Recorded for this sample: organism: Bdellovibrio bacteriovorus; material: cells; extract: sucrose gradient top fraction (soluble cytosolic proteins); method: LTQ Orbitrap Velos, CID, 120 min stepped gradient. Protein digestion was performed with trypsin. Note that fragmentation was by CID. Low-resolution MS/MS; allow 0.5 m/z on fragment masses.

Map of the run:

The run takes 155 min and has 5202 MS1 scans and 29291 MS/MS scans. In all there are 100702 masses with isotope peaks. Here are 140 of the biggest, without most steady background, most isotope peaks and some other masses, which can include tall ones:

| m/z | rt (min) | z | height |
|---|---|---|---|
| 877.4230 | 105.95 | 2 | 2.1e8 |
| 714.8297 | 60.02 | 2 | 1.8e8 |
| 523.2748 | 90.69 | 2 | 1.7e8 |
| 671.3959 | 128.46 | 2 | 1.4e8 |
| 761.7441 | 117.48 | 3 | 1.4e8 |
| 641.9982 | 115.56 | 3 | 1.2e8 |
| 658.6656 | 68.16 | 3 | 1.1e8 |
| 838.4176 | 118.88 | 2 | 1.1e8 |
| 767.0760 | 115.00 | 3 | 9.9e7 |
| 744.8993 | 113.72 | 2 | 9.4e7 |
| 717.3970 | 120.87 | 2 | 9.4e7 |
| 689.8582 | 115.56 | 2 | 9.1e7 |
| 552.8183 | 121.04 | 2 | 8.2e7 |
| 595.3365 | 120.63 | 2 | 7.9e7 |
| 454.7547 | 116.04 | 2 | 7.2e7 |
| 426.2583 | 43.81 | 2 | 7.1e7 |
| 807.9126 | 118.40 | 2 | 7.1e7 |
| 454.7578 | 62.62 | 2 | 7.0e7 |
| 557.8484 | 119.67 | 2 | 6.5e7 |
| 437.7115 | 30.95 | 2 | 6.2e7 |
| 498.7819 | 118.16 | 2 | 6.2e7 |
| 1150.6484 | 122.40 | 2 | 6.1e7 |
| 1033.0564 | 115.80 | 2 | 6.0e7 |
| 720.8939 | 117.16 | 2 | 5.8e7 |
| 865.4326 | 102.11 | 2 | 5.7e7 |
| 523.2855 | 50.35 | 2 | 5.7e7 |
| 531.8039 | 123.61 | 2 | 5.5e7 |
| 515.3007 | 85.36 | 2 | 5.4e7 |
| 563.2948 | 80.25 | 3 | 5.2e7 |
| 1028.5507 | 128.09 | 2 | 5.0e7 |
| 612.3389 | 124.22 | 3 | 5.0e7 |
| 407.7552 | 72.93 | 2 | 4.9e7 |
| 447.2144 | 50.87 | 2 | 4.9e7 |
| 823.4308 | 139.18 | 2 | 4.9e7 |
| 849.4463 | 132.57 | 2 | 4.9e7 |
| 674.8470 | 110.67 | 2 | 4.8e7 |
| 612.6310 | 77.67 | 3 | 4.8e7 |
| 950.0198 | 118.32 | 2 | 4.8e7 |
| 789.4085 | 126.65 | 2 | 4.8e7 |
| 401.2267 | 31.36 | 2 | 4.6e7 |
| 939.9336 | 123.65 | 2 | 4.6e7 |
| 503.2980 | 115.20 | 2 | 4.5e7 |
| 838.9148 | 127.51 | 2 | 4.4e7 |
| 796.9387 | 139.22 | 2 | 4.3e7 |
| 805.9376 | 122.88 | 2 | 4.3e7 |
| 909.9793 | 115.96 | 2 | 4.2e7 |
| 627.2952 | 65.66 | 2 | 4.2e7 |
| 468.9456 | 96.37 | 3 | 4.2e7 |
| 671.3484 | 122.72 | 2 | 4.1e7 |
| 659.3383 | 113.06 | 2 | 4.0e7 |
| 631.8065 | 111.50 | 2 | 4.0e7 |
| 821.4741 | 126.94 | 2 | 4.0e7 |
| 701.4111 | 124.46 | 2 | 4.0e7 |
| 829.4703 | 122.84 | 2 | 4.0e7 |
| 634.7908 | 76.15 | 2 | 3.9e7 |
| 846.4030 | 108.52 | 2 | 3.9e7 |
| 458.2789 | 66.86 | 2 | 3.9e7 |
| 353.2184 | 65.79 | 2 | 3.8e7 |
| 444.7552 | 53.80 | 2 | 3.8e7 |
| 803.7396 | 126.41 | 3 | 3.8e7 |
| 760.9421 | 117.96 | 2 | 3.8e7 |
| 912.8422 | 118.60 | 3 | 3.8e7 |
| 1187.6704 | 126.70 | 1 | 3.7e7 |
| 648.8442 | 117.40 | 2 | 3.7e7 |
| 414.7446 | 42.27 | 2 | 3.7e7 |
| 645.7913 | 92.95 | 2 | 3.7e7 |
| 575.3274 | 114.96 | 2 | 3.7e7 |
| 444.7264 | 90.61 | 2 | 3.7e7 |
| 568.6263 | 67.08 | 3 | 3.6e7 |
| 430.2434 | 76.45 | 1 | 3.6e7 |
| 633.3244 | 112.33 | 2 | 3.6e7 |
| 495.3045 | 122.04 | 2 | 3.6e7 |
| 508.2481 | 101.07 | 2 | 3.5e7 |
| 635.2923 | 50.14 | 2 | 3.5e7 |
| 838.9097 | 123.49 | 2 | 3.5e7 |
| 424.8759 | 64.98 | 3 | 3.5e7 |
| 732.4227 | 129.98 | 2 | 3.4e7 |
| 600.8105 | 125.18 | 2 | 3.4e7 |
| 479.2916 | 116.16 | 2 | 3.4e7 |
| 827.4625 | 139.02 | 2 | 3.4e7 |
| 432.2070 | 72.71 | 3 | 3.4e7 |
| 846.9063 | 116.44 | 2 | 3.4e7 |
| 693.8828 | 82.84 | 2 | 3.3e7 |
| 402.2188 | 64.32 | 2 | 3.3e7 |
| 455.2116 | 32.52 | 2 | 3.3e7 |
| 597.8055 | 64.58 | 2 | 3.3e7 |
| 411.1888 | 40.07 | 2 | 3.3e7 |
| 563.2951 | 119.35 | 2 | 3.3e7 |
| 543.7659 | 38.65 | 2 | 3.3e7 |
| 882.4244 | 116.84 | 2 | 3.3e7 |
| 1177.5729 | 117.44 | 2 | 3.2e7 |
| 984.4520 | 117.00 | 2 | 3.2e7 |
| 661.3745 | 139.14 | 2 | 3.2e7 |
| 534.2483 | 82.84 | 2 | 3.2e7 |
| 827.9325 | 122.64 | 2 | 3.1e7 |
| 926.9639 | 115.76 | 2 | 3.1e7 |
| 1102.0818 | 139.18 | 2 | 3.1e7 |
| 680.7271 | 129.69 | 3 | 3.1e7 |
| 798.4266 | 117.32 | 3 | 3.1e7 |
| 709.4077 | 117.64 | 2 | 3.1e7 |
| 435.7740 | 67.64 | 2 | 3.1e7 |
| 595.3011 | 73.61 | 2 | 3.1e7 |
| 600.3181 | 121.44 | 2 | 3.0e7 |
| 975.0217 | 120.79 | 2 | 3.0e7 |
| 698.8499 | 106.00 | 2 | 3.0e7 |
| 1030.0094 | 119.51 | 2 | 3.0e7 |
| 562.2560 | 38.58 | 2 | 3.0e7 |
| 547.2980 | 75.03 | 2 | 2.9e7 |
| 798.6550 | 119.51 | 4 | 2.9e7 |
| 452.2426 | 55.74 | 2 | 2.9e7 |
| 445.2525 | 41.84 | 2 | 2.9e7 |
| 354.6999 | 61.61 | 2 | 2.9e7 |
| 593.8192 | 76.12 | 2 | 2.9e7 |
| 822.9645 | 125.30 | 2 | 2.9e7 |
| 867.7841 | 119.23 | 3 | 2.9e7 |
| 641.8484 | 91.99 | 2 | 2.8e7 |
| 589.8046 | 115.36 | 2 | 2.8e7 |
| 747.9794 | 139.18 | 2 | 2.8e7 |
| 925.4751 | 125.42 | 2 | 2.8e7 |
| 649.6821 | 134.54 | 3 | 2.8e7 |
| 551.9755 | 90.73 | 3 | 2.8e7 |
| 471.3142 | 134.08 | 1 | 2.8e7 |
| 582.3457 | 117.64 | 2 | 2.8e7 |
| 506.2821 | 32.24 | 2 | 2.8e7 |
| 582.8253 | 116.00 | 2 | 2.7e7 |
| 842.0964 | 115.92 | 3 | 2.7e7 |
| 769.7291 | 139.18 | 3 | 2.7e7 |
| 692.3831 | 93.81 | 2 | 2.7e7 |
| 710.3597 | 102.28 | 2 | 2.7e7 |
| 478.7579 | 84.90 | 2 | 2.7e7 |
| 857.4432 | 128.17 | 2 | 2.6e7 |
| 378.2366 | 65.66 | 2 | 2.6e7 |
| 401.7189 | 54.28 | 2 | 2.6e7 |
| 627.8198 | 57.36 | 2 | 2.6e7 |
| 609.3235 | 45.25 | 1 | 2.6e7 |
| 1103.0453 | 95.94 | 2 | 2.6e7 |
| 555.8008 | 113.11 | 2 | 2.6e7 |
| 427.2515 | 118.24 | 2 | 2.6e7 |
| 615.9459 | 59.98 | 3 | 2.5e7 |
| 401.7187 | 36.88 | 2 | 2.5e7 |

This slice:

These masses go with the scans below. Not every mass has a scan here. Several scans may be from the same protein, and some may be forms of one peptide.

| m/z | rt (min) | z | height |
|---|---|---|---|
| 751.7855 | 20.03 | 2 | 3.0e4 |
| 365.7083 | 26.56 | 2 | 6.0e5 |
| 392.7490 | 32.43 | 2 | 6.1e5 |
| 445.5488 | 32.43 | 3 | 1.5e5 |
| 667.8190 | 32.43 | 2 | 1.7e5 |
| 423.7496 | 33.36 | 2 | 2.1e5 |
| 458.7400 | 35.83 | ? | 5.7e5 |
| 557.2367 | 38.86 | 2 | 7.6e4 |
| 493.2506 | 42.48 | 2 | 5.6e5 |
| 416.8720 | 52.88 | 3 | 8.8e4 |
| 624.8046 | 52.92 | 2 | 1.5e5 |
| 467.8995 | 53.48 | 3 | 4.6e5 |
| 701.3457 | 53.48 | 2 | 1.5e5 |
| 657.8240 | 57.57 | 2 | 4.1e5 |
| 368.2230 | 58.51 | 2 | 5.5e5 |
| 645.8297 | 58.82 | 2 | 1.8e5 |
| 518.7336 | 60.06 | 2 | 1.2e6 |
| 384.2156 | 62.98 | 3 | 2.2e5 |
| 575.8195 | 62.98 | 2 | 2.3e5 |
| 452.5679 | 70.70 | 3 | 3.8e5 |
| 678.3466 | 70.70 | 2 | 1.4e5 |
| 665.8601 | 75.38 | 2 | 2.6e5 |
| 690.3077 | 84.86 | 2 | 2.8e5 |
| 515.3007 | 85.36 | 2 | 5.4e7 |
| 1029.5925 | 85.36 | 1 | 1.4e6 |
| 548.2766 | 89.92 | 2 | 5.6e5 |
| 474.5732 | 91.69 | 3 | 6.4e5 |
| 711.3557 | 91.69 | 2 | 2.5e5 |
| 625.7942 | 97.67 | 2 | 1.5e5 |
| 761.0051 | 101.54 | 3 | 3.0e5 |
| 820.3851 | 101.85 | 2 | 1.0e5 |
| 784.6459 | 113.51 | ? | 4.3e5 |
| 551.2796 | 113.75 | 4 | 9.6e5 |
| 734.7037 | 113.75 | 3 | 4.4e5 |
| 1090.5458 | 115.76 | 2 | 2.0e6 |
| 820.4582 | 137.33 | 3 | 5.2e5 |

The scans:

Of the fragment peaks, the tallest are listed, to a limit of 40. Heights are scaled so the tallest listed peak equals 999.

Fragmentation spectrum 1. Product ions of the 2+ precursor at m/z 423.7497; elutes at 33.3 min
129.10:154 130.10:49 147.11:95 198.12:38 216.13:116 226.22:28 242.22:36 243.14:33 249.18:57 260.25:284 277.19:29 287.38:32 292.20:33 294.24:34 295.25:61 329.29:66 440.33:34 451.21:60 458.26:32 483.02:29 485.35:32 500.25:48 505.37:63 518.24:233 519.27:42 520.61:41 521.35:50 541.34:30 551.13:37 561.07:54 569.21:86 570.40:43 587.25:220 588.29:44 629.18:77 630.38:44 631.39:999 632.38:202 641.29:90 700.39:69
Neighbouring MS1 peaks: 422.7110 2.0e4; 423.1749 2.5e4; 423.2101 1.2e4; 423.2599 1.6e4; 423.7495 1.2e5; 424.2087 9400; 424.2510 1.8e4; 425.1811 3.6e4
Best hit: SKLEELK
Estimated probability: 98%
Protein: Probable hydrolytic enzyme (Bd0873, Q6MPI1)
Fragment ions: 129.10 [y1-H2O] | 147.11 [y1] | 198.12 [b2-H2O] | 216.13 [b2] | 242.22 [y2-H2O] | 260.25 [y2] | 329.29 [b3] | 440.33 [b4-H2O] | 458.26 [b4] | 500.25 [y4-H2O] | 518.24 [y4] | 519.27 [y4 iso1] | 569.21 [b5-H2O] | 587.25 [b5] | 588.29 [b5 iso1] | 631.39 [y5] | 632.38 [y5 iso1] | 700.39 [b6]

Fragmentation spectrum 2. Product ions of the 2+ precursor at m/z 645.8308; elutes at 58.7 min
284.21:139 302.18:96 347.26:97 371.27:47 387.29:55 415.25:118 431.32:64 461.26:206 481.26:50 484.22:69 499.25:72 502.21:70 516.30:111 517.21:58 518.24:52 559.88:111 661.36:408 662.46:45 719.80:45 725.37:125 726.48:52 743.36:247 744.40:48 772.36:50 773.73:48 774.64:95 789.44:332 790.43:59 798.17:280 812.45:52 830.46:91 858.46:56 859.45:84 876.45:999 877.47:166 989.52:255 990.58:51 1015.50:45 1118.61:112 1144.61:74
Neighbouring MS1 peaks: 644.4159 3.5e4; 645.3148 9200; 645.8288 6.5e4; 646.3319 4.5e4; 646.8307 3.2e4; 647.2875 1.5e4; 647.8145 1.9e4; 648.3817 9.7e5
Best hit: ATEISQISNAEK
Estimated probability: 99%
Protein: Uncharacterized protein (Bd3761, Q6MH04)
Fragment ions: 284.21 [b3-H2O] | 302.18 [b3] | 347.26 [y3] | 387.29 [a4] | 415.25 [b4] | 461.26 [y4] | 484.22 [b5-H2O] | 502.21 [b5] | 559.88 [y10++] | 661.36 [y6] | 662.46 [y6 iso1] | 725.37 [b7-H2O] | 743.36 [b7] | 744.40 [b7 iso1] | 772.36 [y7-NH3] | 789.44 [y7] | 790.43 [y7 iso1] | 812.45 [b8-H2O] | 830.46 [b8] | 858.46 [y8-H2O] | 859.45 [y8-NH3] | 876.45 [y8] | 877.47 [y8 iso1] | 989.52 [y9] | 990.58 [y9 iso1] | 1015.50 [b10] | 1118.61 [y10] | 1144.61 [b11]

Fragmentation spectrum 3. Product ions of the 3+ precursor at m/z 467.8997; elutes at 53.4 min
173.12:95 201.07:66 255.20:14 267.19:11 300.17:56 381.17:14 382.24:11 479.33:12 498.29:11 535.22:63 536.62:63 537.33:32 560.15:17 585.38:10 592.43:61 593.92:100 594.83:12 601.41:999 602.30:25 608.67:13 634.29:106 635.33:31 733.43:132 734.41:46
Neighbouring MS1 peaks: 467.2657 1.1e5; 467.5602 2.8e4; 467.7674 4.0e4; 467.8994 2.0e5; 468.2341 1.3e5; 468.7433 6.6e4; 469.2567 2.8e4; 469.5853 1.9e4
Best hit: SIEDDDRPEVVK
Estimated probability: 90%
Protein: Type I restriction enzyme endonuclease subunit (hsdR, Q6MH63)
Fragment ions: 173.12 [a2 or y3++] | 201.07 [b2] | 536.62 [y9++] | 592.43 [y10-H2O++] | 601.41 [y10++]

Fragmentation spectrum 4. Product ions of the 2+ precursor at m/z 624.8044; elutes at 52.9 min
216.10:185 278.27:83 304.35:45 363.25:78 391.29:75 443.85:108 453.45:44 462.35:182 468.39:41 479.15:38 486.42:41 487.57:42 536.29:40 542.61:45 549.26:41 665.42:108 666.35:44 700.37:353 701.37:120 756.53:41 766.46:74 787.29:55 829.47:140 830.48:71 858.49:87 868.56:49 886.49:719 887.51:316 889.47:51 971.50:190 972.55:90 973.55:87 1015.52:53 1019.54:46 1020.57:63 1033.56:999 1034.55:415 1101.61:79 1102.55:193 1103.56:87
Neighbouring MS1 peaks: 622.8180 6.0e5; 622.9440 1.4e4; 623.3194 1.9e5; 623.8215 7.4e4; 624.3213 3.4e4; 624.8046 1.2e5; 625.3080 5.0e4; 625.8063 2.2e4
Best hit: SQFGETHALMK
Estimated probability: 99%
Protein: Type I restriction enzyme endonuclease subunit (hsdR, Q6MH63)
Fragment ions: 216.10 [b2] | 278.27 [y2] | 363.25 [b3] | 391.29 [y3] | 443.85 [y8++] | 462.35 [y4] | 486.42 [b9++] | 549.26 [b5] | 700.37 [y6] | 701.37 [y6 iso1] | 787.29 [b7] | 829.47 [y7] | 858.49 [b8] | 868.56 [y8-H2O] | 886.49 [y8] | 887.51 [y8 iso1] | 971.50 [b9] | 972.55 [b9 iso1] | 1015.52 [y9-H2O] | 1033.56 [y9] | 1034.55 [y9 iso1] | 1102.55 [b10] | 1103.56 [b10 iso1]

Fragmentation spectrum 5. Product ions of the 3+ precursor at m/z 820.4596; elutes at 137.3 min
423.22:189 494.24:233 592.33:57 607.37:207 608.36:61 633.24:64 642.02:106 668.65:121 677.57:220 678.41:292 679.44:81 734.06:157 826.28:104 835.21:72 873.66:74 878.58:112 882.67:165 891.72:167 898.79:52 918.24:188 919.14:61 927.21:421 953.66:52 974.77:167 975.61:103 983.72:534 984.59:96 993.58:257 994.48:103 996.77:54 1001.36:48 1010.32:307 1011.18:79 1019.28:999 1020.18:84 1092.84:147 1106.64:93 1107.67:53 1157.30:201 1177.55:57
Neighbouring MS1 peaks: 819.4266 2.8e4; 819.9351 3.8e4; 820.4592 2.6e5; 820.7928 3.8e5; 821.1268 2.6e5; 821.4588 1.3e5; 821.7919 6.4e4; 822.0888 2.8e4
Best hit: none found

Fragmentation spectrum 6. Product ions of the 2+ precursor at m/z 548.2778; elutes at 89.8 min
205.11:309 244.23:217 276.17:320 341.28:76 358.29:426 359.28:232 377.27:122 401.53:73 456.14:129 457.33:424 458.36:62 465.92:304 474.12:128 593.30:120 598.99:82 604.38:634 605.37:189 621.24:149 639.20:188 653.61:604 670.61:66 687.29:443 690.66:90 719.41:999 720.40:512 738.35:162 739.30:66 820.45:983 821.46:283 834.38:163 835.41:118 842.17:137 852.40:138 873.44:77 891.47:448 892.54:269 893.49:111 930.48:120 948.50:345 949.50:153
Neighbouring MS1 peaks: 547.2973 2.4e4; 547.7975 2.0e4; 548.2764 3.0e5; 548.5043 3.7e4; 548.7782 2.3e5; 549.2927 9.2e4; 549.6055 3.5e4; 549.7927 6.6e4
Best hit: FGATDFVNPK
Estimated probability: 99%
Protein: S-(hydroxymethyl)glutathione dehydrogenase (adhC, Q6MPF7)
Fragment ions: 205.11 [b2] | 244.23 [y2] | 276.17 [b3] | 341.28 [y3-NH3] | 358.29 [y3] | 377.27 [b4] | 457.33 [y4] | 458.36 [y4 iso1] | 604.38 [y5] | 605.37 [y5 iso1] | 621.24 [b6-H2O] | 639.20 [b6] | 719.41 [y6] | 720.40 [y6 iso1] | 738.35 [b7] | 739.30 [b7 iso1] | 820.45 [y7] | 821.46 [y7 iso1] | 834.38 [b8-H2O] | 852.40 [b8] | 873.44 [y8-H2O] | 891.47 [y8] | 892.54 [y8 iso1] | 930.48 [y9-H2O] | 948.50 [y9] | 949.50 [b9]

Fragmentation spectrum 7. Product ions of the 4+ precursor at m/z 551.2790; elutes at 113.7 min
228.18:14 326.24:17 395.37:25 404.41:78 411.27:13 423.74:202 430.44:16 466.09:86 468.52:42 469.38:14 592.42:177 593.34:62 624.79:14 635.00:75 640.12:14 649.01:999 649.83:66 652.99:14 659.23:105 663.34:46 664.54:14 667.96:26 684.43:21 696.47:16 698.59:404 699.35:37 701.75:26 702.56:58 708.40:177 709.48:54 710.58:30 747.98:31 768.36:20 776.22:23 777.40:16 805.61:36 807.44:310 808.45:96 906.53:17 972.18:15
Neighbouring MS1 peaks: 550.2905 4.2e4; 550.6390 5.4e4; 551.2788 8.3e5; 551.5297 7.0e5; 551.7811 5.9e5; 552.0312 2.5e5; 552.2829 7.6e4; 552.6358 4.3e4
Best hit: VQFEAGHHYNIVVDFDALK
Estimated probability: 99%
Protein: DUF4382 domain-containing protein (Bd2913, Q6MJ70)
Fragment ions: 404.41 [y7++] | 466.09 [b12+++] | 592.42 [b10++] | 649.01 [y11++ or b11++] | 659.23 [y17+++] | 698.59 [b12++] | 701.75 [y18+++] | 708.40 [y6] | 709.48 [y6 iso1] | 747.98 [b13++] | 807.44 [y7] | 808.45 [y7 iso1]

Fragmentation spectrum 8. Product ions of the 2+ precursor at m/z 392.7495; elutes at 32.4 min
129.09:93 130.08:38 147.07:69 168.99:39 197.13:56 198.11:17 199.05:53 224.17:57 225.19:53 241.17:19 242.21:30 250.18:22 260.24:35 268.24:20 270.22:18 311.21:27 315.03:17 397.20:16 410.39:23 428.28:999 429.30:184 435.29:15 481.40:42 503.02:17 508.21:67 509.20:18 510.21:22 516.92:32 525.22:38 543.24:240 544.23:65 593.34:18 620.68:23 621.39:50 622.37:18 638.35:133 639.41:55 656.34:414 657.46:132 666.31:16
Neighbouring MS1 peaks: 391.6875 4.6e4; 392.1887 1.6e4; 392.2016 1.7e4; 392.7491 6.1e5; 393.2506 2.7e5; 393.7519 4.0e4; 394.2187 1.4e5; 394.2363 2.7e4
Best hit: KLDPAIK
Estimated probability: 85%
Protein: Type I restriction enzyme endonuclease subunit (hsdR, Q6MH63)
Fragment ions: 129.09 [y1-H2O] | 147.07 [y1] | 224.17 [b2-H2O] | 260.24 [y2] | 428.28 [y4] | 429.30 [y4 iso1] | 508.21 [b5-NH3] | 509.20 [b5-NH3 iso1] | 543.24 [y5] | 544.23 [y5 iso1] | 621.39 [b6-NH3] | 622.37 [b6-NH3 iso1] | 638.35 [b6] | 656.34 [y6] | 657.46 [y6 iso1]

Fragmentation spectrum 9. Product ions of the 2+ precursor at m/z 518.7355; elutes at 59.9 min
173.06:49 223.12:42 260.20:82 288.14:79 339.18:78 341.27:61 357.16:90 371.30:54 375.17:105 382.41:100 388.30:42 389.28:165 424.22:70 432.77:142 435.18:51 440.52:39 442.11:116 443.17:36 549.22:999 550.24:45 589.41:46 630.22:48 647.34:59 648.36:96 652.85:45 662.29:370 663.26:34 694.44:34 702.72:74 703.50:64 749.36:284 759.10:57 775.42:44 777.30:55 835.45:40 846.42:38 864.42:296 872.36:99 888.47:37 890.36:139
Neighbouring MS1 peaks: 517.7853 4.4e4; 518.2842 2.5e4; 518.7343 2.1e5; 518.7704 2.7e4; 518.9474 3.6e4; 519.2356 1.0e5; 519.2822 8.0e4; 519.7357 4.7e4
Best hit: GDDSIC(+57.02)ELK
Estimated probability: 99%
Protein: DUF4382 domain-containing protein (Bd2913, Q6MJ70)
Fragment ions: 173.06 [b2] | 260.20 [y2] | 288.14 [b3] | 357.16 [b4-H2O] | 371.30 [y3-H2O] | 375.17 [b4] | 389.28 [y3] | 432.77 [y7++] | 549.22 [y4] | 550.24 [y4 iso1] | 630.22 [b6-H2O] | 648.36 [b6] | 662.29 [y5] | 663.26 [y5 iso1] | 749.36 [y6] | 777.30 [b7] | 846.42 [y7-H2O] | 864.42 [y7] | 872.36 [b8-H2O] | 890.36 [b8]

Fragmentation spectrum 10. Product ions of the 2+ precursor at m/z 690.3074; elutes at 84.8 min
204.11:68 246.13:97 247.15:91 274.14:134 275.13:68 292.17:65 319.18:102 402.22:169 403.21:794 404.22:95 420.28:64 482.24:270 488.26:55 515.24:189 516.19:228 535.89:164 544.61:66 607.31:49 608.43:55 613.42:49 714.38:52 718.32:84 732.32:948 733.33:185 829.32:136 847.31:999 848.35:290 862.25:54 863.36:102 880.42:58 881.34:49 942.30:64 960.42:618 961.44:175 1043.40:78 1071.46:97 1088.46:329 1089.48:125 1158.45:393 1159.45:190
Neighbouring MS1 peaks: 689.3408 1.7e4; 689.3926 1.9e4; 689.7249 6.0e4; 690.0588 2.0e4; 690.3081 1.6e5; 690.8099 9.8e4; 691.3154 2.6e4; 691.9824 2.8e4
Best hit: QYQLDSYYDGK
Estimated probability: 99%
Protein: Probable hydrolytic enzyme (Bd0873, Q6MPI1)
Fragment ions: 204.11 [y2] | 274.14 [b2-H2O] | 292.17 [b2] | 319.18 [y3] | 402.22 [b3-H2O] | 403.21 [b3-NH3] | 404.22 [b3-NH3 iso1] | 420.28 [b3] | 482.24 [y4] | 515.24 [b4-H2O] | 516.19 [b4-NH3] | 535.89 [y9-H2O++] | 544.61 [y9++] | 714.38 [y6-H2O] | 718.32 [b6-NH3] | 732.32 [y6] | 733.33 [y6 iso1] | 829.32 [y7-H2O] | 847.31 [y7] | 848.35 [y7 iso1] | 880.42 [b7-H2O] | 942.30 [y8-H2O] | 960.42 [y8] | 961.44 [y8 iso1] | 1043.40 [b8-H2O] | 1071.46 [y9-NH3] | 1088.46 [y9] | 1089.48 [y9 iso1] | 1158.45 [b9-H2O]

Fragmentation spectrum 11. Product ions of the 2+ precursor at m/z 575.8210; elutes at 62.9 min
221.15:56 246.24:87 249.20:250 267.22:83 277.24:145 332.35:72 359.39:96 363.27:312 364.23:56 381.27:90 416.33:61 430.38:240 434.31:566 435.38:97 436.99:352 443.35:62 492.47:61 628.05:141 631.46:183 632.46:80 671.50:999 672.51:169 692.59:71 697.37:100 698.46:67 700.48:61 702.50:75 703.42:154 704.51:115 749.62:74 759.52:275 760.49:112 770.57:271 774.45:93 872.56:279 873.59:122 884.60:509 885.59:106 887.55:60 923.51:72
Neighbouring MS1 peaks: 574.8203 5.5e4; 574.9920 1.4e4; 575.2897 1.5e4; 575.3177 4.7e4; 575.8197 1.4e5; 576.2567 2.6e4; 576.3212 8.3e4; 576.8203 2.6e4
Best hit: EHNVLQAIAR
Estimated probability: 99%
Protein: Type I restriction enzyme endonuclease subunit (hsdR, Q6MH63)
Fragment ions: 246.24 [y2] | 249.20 [b2-H2O] | 267.22 [b2] | 359.39 [y3] | 363.27 [b3-H2O] | 381.27 [b3] | 430.38 [y4] | 671.50 [y6] | 672.51 [y6 iso1] | 703.42 [b6-H2O] | 770.57 [y7] | 774.45 [b7-H2O] | 884.60 [y8] | 885.59 [y8 iso1] | 887.55 [b8-H2O]

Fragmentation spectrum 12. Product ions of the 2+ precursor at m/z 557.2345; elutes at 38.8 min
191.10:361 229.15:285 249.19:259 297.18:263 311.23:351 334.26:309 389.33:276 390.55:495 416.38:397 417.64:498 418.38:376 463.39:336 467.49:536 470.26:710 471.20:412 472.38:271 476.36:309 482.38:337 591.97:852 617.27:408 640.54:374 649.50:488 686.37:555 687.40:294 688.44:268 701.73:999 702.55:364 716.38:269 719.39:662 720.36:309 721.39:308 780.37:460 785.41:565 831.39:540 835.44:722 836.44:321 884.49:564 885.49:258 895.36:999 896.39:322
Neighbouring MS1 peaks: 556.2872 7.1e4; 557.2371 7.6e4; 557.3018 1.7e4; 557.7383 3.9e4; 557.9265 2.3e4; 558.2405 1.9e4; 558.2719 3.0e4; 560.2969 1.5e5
Best hit: AFDYM(+15.99)HEGK
Estimated probability: 45%
Protein: S-(hydroxymethyl)glutathione dehydrogenase (adhC, Q6MPF7), if the peptide is right
Fragment ions: 191.10 [a2] | 334.26 [b3] | 470.26 [y4] | 617.27 [y5] | 780.37 [y6] | 895.36 [y7] | 896.39 [y7 iso1]

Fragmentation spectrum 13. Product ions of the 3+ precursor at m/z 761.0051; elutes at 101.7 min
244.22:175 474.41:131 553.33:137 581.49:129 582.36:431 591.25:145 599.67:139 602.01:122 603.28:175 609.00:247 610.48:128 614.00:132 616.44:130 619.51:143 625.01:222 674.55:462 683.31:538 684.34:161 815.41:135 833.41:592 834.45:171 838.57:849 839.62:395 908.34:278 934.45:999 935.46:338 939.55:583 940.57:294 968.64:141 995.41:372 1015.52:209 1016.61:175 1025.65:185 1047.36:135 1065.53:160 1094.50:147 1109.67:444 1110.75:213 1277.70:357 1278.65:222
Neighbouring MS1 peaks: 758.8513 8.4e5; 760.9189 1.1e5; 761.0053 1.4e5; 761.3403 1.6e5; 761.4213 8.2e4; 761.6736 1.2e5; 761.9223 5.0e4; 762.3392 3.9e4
Best hit: SLNEHFSSISNMTDDEEIGR
Estimated probability: 99%
Protein: Type I restriction enzyme endonuclease subunit (hsdR, Q6MH63)
Fragment ions: 474.41 [y4] | 553.33 [a5] | 581.49 [b5 or y10-H2O++] | 603.28 [y5] | 609.00 [b11++] | 625.01 [y11-H2O++] | 674.55 [b12++] | 815.41 [b7] | 833.41 [y7] | 834.45 [y7 iso1] | 934.45 [y8] | 935.46 [y8 iso1] | 1015.52 [b9] | 1025.65 [b18++] | 1047.36 [y9-H2O] | 1065.53 [y9]

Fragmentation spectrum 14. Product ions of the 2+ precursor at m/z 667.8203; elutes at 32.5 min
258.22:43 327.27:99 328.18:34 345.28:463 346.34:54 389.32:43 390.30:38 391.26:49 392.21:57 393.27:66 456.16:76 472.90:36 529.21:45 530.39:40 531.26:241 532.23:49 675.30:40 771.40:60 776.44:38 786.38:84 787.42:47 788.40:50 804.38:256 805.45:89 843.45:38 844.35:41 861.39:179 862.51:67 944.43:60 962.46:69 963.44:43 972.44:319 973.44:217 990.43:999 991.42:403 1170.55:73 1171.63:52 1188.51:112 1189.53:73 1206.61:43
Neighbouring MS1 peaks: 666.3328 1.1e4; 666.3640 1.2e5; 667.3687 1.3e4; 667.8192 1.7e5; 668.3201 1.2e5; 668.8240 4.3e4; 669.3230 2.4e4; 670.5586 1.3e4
Best hit: ENFRQEGEPTK
Estimated probability: 99%
Protein: Type I restriction enzyme endonuclease subunit (hsdR, Q6MH63)
Fragment ions: 327.27 [y3-H2O] | 345.28 [y3] | 391.26 [b3] | 456.16 [y4-H2O] | 472.90 [y8++] | 529.21 [b4-H2O] | 531.26 [y5] | 532.23 [y5 iso1] | 675.30 [b5] | 771.40 [y7-NH3] | 776.44 [a6] | 786.38 [b6-H2O] | 788.40 [y7] | 804.38 [b6] | 805.45 [b6 iso1] | 843.45 [b7-H2O] | 844.35 [b7-NH3] | 861.39 [b7] | 862.51 [b7 iso1] | 944.43 [y8] | 962.46 [a8] | 972.44 [b8-H2O] | 990.43 [b8] | 991.42 [b8 iso1] | 1170.55 [b10-H2O] | 1188.51 [b10] | 1189.53 [b10 iso1]

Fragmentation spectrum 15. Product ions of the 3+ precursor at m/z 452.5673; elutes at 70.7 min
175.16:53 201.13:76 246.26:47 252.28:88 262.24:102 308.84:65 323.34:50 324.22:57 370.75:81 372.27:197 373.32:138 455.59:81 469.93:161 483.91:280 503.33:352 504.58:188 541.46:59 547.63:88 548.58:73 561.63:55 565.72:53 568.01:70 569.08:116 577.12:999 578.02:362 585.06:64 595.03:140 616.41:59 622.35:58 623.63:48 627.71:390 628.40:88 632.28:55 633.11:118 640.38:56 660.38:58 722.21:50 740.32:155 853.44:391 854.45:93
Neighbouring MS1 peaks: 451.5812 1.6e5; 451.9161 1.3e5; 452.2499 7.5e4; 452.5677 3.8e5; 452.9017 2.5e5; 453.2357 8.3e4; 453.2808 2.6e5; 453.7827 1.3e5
Best hit: SGEHLSELIQSR
Estimated probability: 99%
Protein: Type I restriction enzyme endonuclease subunit (hsdR, Q6MH63)
Fragment ions: 175.16 [y1] | 246.26 [a3] | 252.28 [y4++] | 262.24 [y2] | 308.84 [y5++] | 370.75 [b7++] | 372.27 [y3-H2O] | 483.91 [b9++] | 503.33 [y4] | 547.63 [b10++] | 616.41 [y5] | 740.32 [b7] | 853.44 [b8] | 854.45 [b8 iso1]

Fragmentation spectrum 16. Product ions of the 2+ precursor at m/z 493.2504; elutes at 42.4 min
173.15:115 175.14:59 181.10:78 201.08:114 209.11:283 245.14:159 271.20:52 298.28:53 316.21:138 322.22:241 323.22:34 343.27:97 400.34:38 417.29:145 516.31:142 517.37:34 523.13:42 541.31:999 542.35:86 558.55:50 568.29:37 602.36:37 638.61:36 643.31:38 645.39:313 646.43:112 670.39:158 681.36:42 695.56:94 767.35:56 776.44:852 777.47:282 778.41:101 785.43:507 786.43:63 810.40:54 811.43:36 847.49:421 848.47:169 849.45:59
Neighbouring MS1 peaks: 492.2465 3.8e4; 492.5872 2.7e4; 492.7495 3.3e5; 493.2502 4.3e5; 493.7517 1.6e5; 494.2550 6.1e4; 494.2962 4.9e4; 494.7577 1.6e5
Best hit: SLDEPTPAR
Estimated probability: 99%
Protein: Membrane protein containing HD superfamily hydrolase domain (Bd1486, Q6MMY4)
Fragment ions: 173.15 [a2] | 175.14 [y1] | 201.08 [b2] | 271.20 [y5++] | 298.28 [b3-H2O] | 316.21 [b3] | 343.27 [y3] | 417.29 [a4] | 541.31 [y5] | 643.31 [b6] | 670.39 [y6] | 767.35 [y7-H2O] | 785.43 [y7] | 786.43 [y7 iso1] | 811.43 [b8]

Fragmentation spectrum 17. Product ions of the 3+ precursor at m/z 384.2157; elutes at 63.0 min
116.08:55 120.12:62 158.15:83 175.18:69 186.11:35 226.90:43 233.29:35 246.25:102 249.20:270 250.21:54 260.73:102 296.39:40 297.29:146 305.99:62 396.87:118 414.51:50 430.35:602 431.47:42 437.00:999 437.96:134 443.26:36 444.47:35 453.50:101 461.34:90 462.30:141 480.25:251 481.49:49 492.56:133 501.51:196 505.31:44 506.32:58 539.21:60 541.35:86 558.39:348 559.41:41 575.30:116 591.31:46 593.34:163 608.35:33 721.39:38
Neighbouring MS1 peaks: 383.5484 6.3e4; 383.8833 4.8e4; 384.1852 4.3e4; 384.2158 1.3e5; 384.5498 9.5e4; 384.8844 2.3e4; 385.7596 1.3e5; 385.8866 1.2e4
Best hit: EHNVLQAIAR
Estimated probability: 99%
Protein: Type I restriction enzyme endonuclease subunit (hsdR, Q6MH63)
Fragment ions: 158.15 [y1-NH3] | 175.18 [y1] | 246.25 [y2] | 249.20 [b2-H2O] | 297.29 [b5++] | 396.87 [b7++] | 430.35 [y4] | 431.47 [y4 iso1] | 453.50 [b8++] | 462.30 [b4-H2O] | 480.25 [b4] | 541.35 [y5-NH3] | 558.39 [y5] | 559.41 [y5 iso1] | 575.30 [b5-H2O] | 593.34 [b5] | 721.39 [b6]

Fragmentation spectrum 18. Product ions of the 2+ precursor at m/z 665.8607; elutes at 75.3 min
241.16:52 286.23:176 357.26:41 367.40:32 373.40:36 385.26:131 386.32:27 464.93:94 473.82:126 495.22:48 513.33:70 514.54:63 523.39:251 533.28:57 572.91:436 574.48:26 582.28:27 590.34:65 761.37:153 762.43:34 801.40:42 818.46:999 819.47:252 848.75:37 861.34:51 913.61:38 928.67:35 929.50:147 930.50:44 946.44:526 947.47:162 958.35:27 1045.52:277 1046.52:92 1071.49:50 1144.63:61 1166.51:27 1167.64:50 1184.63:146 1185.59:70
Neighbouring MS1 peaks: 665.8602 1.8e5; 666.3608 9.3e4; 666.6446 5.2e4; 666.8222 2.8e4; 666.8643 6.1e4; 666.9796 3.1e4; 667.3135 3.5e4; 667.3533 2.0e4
Best hit: SVVVQGNGGC(+57.02)LLK
Estimated probability: 99%
Protein: DUF4382 domain-containing protein (Bd2913, Q6MJ70)
Fragment ions: 286.23 [b3] | 357.26 [a4] | 367.40 [b4-H2O] | 373.40 [y3] | 385.26 [b4] | 386.32 [b4 iso1] | 473.82 [y9++] | 495.22 [b5-H2O] | 513.33 [b5] | 523.39 [y10++] | 533.28 [y4] | 572.91 [y11++] | 590.34 [y5] | 761.37 [y7] | 762.43 [y7 iso1] | 801.40 [y8-NH3] | 818.46 [y8] | 819.47 [y8 iso1] | 929.50 [y9-NH3] | 946.44 [y9] | 947.47 [y9 iso1] | 958.35 [b10] | 1045.52 [y10] | 1046.52 [y10 iso1] | 1071.49 [b11] | 1144.63 [y11] | 1166.51 [b12-H2O] | 1167.64 [b12-NH3] | 1184.63 [b12] | 1185.59 [b12 iso1]

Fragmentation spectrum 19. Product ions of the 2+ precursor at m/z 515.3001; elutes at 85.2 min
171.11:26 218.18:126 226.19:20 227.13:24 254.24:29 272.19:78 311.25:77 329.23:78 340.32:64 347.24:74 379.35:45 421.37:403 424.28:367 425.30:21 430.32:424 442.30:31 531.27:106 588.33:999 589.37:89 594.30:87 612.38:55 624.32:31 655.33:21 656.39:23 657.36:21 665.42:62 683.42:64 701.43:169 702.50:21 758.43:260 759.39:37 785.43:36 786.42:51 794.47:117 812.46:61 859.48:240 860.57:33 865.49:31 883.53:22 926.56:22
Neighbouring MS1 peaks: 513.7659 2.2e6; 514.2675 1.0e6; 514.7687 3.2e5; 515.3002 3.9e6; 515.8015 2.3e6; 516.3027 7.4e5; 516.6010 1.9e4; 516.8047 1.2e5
Best hit: GLTGLGLAEAK
Estimated probability: 99%
Protein: Large ribosomal subunit protein bL12 (rplL, Q6MJ06)
Fragment ions: 171.11 [b2] | 218.18 [y2] | 254.24 [b3-H2O] | 272.19 [b3] | 311.25 [b4-H2O] | 347.24 [y3] | 421.37 [y9-H2O++] | 424.28 [b5-H2O] | 425.30 [b5-H2O iso1] | 430.32 [y9++] | 442.30 [b5] | 531.27 [y5] | 588.33 [y6] | 589.37 [y6 iso1] | 594.30 [b7-H2O] | 612.38 [b7] | 665.42 [b8-H2O] | 701.43 [y7] | 702.50 [y7 iso1] | 758.43 [y8] | 759.39 [y8 iso1] | 794.47 [b9-H2O] | 812.46 [b9] | 859.48 [y9] | 860.57 [y9 iso1] | 865.49 [b10-H2O] | 883.53 [b10]

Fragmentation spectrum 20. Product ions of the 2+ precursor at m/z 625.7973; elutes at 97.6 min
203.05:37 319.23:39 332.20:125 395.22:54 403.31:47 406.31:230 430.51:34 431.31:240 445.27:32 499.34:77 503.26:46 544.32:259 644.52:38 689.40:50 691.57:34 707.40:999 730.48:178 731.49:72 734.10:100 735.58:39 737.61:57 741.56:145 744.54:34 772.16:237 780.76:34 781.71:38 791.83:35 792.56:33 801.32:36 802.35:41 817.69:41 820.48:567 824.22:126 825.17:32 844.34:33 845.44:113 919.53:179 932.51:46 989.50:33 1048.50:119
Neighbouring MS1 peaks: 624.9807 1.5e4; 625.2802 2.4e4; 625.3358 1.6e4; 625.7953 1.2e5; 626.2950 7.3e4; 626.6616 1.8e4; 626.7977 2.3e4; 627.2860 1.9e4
Best hit: AMEVIWDSGSR
Estimated probability: 99%
Protein: Type I restriction enzyme endonuclease subunit (hsdR, Q6MH63)
Fragment ions: 203.05 [b2] | 319.23 [y3] | 332.20 [b3] | 403.31 [a4] | 406.31 [y4] | 431.31 [b4] | 503.26 [y5-H2O] | 544.32 [b5] | 689.40 [y6-H2O] | 707.40 [y6] | 730.48 [b6] | 731.49 [b6 iso1] | 820.48 [y7] | 845.44 [b7] | 919.53 [y8] | 932.51 [b8] | 989.50 [b9] | 1048.50 [y9]

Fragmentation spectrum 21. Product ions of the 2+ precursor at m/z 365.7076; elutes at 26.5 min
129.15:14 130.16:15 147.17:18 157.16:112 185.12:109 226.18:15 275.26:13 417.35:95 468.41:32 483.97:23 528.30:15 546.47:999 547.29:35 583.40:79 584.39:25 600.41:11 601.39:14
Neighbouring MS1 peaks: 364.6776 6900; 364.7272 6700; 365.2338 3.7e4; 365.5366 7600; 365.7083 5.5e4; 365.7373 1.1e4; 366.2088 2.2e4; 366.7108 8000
Best hit: ALEAAGAK
Estimated probability: 50%
Next best: ALEAAQK [45%]
Another sequence also explains some of the peaks.
Protein: Large ribosomal subunit protein bL12 (rplL, Q6MJ06), if the peptide is right
Fragment ions for the first candidate: 129.15 [y1-H2O] | 147.17 [y1] | 157.16 [a2] | 185.12 [b2] | 275.26 [y3] | 417.35 [y5] | 528.30 [y6-H2O] | 546.47 [y6] | 547.29 [y6 iso1] | 584.39 [b7]

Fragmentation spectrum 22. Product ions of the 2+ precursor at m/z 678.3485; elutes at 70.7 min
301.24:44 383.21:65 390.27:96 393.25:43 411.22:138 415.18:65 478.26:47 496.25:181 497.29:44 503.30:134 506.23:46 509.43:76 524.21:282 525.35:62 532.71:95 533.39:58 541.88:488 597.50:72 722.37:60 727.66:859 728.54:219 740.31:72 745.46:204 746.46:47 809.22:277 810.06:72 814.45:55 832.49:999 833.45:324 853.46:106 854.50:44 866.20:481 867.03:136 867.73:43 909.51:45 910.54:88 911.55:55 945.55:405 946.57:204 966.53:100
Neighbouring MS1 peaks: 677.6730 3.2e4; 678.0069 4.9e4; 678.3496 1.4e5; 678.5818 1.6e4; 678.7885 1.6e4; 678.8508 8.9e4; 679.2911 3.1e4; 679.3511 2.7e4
The same neutral mass as scan 15, at another charge and at about the same time. Recurring here: scan 15's b7, b8 and y4.
Best hit: SGEHLSELIQSR
Estimated probability: 99%
Protein: Type I restriction enzyme endonuclease subunit (hsdR, Q6MH63)
Fragment ions: 383.21 [a4] | 390.27 [y3] | 393.25 [b4-H2O] | 411.22 [b4] | 496.25 [a5] | 503.30 [y4] | 506.23 [b5-H2O] | 524.21 [b5] | 525.35 [b5 iso1] | 541.88 [y9++] | 722.37 [b7-H2O] | 740.31 [b7] | 745.46 [y6] | 746.46 [y6 iso1] | 814.45 [y7-H2O] | 832.49 [y7] | 833.45 [y7 iso1] | 853.46 [b8] | 854.50 [b8 iso1] | 945.55 [y8] | 946.57 [y8 iso1] | 966.53 [b9]

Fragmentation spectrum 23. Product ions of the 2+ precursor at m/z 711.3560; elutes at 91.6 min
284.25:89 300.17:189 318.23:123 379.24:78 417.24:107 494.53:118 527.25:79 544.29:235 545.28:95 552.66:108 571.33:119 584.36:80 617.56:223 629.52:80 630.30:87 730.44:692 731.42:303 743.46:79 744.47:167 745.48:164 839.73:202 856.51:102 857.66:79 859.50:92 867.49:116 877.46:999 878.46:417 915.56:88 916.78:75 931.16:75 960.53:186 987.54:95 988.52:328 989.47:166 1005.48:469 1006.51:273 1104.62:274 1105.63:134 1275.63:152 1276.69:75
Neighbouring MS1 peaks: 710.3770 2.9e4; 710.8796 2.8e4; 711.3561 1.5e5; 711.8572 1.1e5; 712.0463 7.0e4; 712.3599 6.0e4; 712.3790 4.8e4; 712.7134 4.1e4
Best hit: STEVQFGEFIHK
Estimated probability: 99%
Protein: Type I restriction enzyme endonuclease subunit (hsdR, Q6MH63)
Fragment ions: 284.25 [y2] | 300.17 [b3-H2O] | 318.23 [b3] | 379.24 [y3-H2O] | 417.24 [b4] | 494.53 [y8-H2O++] | 527.25 [b5-H2O] | 544.29 [y4] | 545.28 [b5] | 617.56 [y10++] | 629.52 [b11-H2O++] | 730.44 [y6] | 731.42 [y6 iso1] | 859.50 [y7-H2O] | 877.46 [y7] | 987.54 [y8-H2O] | 988.52 [y8-NH3] | 989.47 [y8-NH3 iso1] | 1005.48 [y8] | 1006.51 [y8 iso1] | 1104.62 [y9] | 1105.63 [y9 iso1] | 1275.63 [b11] | 1276.69 [b11 iso1]

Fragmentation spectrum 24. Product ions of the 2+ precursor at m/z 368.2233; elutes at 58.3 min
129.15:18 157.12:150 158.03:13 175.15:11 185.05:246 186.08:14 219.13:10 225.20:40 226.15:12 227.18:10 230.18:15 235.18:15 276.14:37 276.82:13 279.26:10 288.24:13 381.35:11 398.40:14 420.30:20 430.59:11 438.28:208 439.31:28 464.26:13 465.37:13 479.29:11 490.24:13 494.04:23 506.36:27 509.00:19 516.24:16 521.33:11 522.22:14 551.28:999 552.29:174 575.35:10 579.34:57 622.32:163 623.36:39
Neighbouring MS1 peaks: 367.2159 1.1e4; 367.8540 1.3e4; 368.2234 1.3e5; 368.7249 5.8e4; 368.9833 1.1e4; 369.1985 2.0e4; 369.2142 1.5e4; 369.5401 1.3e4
Best hit: LALGYAK
Estimated probability: 70%
Protein: Type I restriction enzyme endonuclease subunit (hsdR, Q6MH63), if the peptide is right
Fragment ions: 157.12 [a2] | 185.05 [b2] | 276.14 [y5++] | 420.30 [y4-H2O] | 438.28 [y4] | 439.31 [y4 iso1] | 551.28 [y5] | 552.29 [y5 iso1] | 622.32 [y6] | 623.36 [y6 iso1]

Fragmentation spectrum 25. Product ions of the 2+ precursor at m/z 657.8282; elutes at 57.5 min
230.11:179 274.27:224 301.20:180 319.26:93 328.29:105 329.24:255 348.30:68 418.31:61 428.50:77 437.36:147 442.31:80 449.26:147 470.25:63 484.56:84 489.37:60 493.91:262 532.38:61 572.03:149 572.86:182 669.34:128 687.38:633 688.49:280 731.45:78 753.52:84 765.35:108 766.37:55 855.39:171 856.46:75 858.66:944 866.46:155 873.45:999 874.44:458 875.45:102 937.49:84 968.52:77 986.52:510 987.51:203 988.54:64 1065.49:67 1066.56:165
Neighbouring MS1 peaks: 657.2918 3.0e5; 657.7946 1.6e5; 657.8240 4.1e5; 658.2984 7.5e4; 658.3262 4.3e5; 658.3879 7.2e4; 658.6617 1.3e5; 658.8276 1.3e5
Best hit: DGGVIWHTTGSGK
Estimated probability: 99%
Protein: Type I restriction enzyme endonuclease subunit (hsdR, Q6MH63)
Fragment ions: 230.11 [b3] | 301.20 [a4] | 329.24 [b4] | 348.30 [y4] | 437.36 [y8++] | 442.31 [b5] | 449.26 [y5] | 493.91 [y9++] | 532.38 [y6-H2O] | 572.03 [y11++] | 669.34 [y7-H2O] | 687.38 [y7] | 688.49 [y7 iso1] | 765.35 [b7] | 766.37 [b7 iso1] | 855.39 [y8-H2O] | 866.46 [b8] | 873.45 [y8] | 874.44 [y8 iso1] | 968.52 [y9-H2O] | 986.52 [y9] | 987.51 [y9 iso1]

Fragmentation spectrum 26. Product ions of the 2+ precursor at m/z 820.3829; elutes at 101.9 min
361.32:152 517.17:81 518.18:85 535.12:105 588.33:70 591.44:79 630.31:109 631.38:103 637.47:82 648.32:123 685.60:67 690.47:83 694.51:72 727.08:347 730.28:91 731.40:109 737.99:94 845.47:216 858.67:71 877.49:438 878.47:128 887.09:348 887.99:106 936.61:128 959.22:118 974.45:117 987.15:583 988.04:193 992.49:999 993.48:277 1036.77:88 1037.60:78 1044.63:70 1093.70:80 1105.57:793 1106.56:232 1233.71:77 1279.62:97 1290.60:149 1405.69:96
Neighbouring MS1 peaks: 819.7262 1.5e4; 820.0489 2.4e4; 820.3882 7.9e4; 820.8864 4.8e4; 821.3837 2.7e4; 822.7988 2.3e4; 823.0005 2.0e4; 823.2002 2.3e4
Best hit: FSDGQLDEC(+57.02)NLTLK
Estimated probability: 99%
Protein: Membrane protein containing HD superfamily hydrolase domain (Bd1486, Q6MMY4)
Fragment ions: 361.32 [y3] | 517.17 [b5-H2O] | 518.18 [b5-NH3] | 535.12 [b5] | 588.33 [y5] | 630.31 [b6-H2O] | 648.32 [b6] | 694.51 [y12-H2O++] | 731.40 [y6-NH3] | 737.99 [y13-H2O++] | 877.49 [y7] | 878.47 [y7 iso1] | 974.45 [y8-H2O] | 992.49 [y8] | 993.48 [y8 iso1] | 1105.57 [y9] | 1106.56 [y9 iso1] | 1233.71 [y10] | 1279.62 [b11] | 1290.60 [y11] | 1405.69 [y12]

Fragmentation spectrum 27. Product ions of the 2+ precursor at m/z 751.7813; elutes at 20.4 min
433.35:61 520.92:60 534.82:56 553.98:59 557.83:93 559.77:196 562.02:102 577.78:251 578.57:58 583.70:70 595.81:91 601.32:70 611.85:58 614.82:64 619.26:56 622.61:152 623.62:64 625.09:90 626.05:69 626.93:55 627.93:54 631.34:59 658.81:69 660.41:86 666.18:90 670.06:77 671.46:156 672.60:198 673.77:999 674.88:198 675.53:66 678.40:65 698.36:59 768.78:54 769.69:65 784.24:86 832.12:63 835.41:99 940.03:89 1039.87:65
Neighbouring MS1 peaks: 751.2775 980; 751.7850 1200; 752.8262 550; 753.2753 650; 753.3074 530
Best hit: no confident match

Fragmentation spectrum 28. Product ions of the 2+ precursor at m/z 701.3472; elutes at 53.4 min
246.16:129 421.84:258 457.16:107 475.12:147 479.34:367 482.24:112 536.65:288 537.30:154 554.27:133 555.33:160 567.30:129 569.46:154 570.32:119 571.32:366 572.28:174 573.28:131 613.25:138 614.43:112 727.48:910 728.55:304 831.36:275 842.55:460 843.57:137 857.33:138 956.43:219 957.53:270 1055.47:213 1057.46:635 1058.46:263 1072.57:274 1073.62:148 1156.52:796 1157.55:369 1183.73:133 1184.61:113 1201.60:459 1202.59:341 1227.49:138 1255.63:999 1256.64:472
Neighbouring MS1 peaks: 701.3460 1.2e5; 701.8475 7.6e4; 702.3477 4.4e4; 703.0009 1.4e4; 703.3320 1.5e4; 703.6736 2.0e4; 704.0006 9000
Best hit: SIEDDDRPEVVK
Estimated probability: 99%
Protein: Type I restriction enzyme endonuclease subunit (hsdR, Q6MH63)
Fragment ions: 246.16 [y2] | 421.84 [y7++] | 479.34 [y8++] | 554.27 [y5-NH3] | 571.32 [y5] | 572.28 [y5 iso1] | 727.48 [y6] | 728.55 [y6 iso1] | 831.36 [b7] | 842.55 [y7] | 843.57 [y7 iso1] | 957.53 [y8] | 1055.47 [y9-NH3] | 1057.46 [b9] | 1058.46 [b9 iso1] | 1072.57 [y9] | 1073.62 [y9 iso1] | 1156.52 [b10] | 1157.55 [b10 iso1] | 1201.60 [y10] | 1202.59 [y10 iso1] | 1255.63 [b11] | 1256.64 [b11 iso1]

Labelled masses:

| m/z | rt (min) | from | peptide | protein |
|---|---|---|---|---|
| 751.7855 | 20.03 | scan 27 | no label | - |
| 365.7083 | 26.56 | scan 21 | ALEAAGAK (uncertain) | rplL, if the peptide is right |
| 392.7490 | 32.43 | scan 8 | KLDPAIK | hsdR |
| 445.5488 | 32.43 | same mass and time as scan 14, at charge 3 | ENFRQEGEPTK | hsdR |
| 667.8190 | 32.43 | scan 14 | ENFRQEGEPTK | hsdR |
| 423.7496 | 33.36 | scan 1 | SKLEELK | Probable hydrolytic enzyme (Q6MPI1) |
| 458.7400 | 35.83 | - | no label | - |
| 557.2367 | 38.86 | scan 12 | AFDYM(+15.99)HEGK (only a guess) | adhC, if the peptide is right |
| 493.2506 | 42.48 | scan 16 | SLDEPTPAR | Membrane protein containing HD superfamily hydrolase domain (Q6MMY4) |
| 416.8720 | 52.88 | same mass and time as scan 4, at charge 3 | SQFGETHALMK | hsdR |
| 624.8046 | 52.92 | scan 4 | SQFGETHALMK | hsdR |
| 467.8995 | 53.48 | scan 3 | SIEDDDRPEVVK | hsdR |
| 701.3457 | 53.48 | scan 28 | SIEDDDRPEVVK | hsdR |
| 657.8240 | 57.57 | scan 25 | DGGVIWHTTGSGK | hsdR |
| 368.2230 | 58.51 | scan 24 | LALGYAK (uncertain) | hsdR, if the peptide is right |
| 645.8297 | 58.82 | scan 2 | ATEISQISNAEK | Uncharacterized protein (Q6MH04) |
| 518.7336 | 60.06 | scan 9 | GDDSIC(+57.02)ELK | DUF4382 domain-containing protein (Q6MJ70) |
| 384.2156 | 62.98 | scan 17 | EHNVLQAIAR | hsdR |
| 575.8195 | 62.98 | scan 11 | EHNVLQAIAR | hsdR |
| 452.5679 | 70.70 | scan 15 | SGEHLSELIQSR | hsdR |
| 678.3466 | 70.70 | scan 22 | SGEHLSELIQSR | hsdR |
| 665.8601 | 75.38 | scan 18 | SVVVQGNGGC(+57.02)LLK | DUF4382 domain-containing protein (Q6MJ70) |
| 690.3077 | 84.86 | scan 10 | QYQLDSYYDGK | Probable hydrolytic enzyme (Q6MPI1) |
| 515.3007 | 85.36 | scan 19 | GLTGLGLAEAK | rplL |
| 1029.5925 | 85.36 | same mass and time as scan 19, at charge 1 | GLTGLGLAEAK | rplL |
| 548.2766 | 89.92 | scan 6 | FGATDFVNPK | adhC |
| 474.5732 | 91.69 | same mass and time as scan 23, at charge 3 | STEVQFGEFIHK | hsdR |
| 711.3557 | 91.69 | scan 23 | STEVQFGEFIHK | hsdR |
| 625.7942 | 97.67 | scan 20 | AMEVIWDSGSR | hsdR |
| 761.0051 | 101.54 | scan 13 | SLNEHFSSISNMTDDEEIGR | hsdR |
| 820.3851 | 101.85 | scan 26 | FSDGQLDEC(+57.02)NLTLK | Membrane protein containing HD superfamily hydrolase domain (Q6MMY4) |
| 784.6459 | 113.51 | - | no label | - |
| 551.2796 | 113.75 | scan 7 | VQFEAGHHYNIVVDFDALK | DUF4382 domain-containing protein (Q6MJ70) |
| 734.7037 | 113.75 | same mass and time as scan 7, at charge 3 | VQFEAGHHYNIVVDFDALK | DUF4382 domain-containing protein (Q6MJ70) |
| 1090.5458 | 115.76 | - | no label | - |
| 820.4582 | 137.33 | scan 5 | no label | - |

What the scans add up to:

- Scans 1 and 10: 2 peptides of Probable hydrolytic enzyme (Bd0873, Q6MPI1). These scans cover residues 206-216 and 309-315 of its 337 residues.
- Scans 3, 4, 8, 11, 13, 14, 15, 17, 20, 22, 23, 25 and 28: 10 peptides of Type I restriction enzyme endonuclease subunit (hsdR, Q6MH63). These scans cover residues 264-274, 335-347, 400-411, 449-459, 487-498, 578-588, 632-643, 701-710 and 766-792 of its 1075 residues. Scan 24 may belong here too.
- Scans 7, 9 and 18: 3 peptides of DUF4382 domain-containing protein (Bd2913, Q6MJ70). These scans cover residues 147-155 and 172-203 of its 327 residues.
- Scans 16 and 26: 2 peptides of Membrane protein containing HD superfamily hydrolase domain (Bd1486, Q6MMY4). These scans cover residues 728-736 and 749-762 of its 804 residues.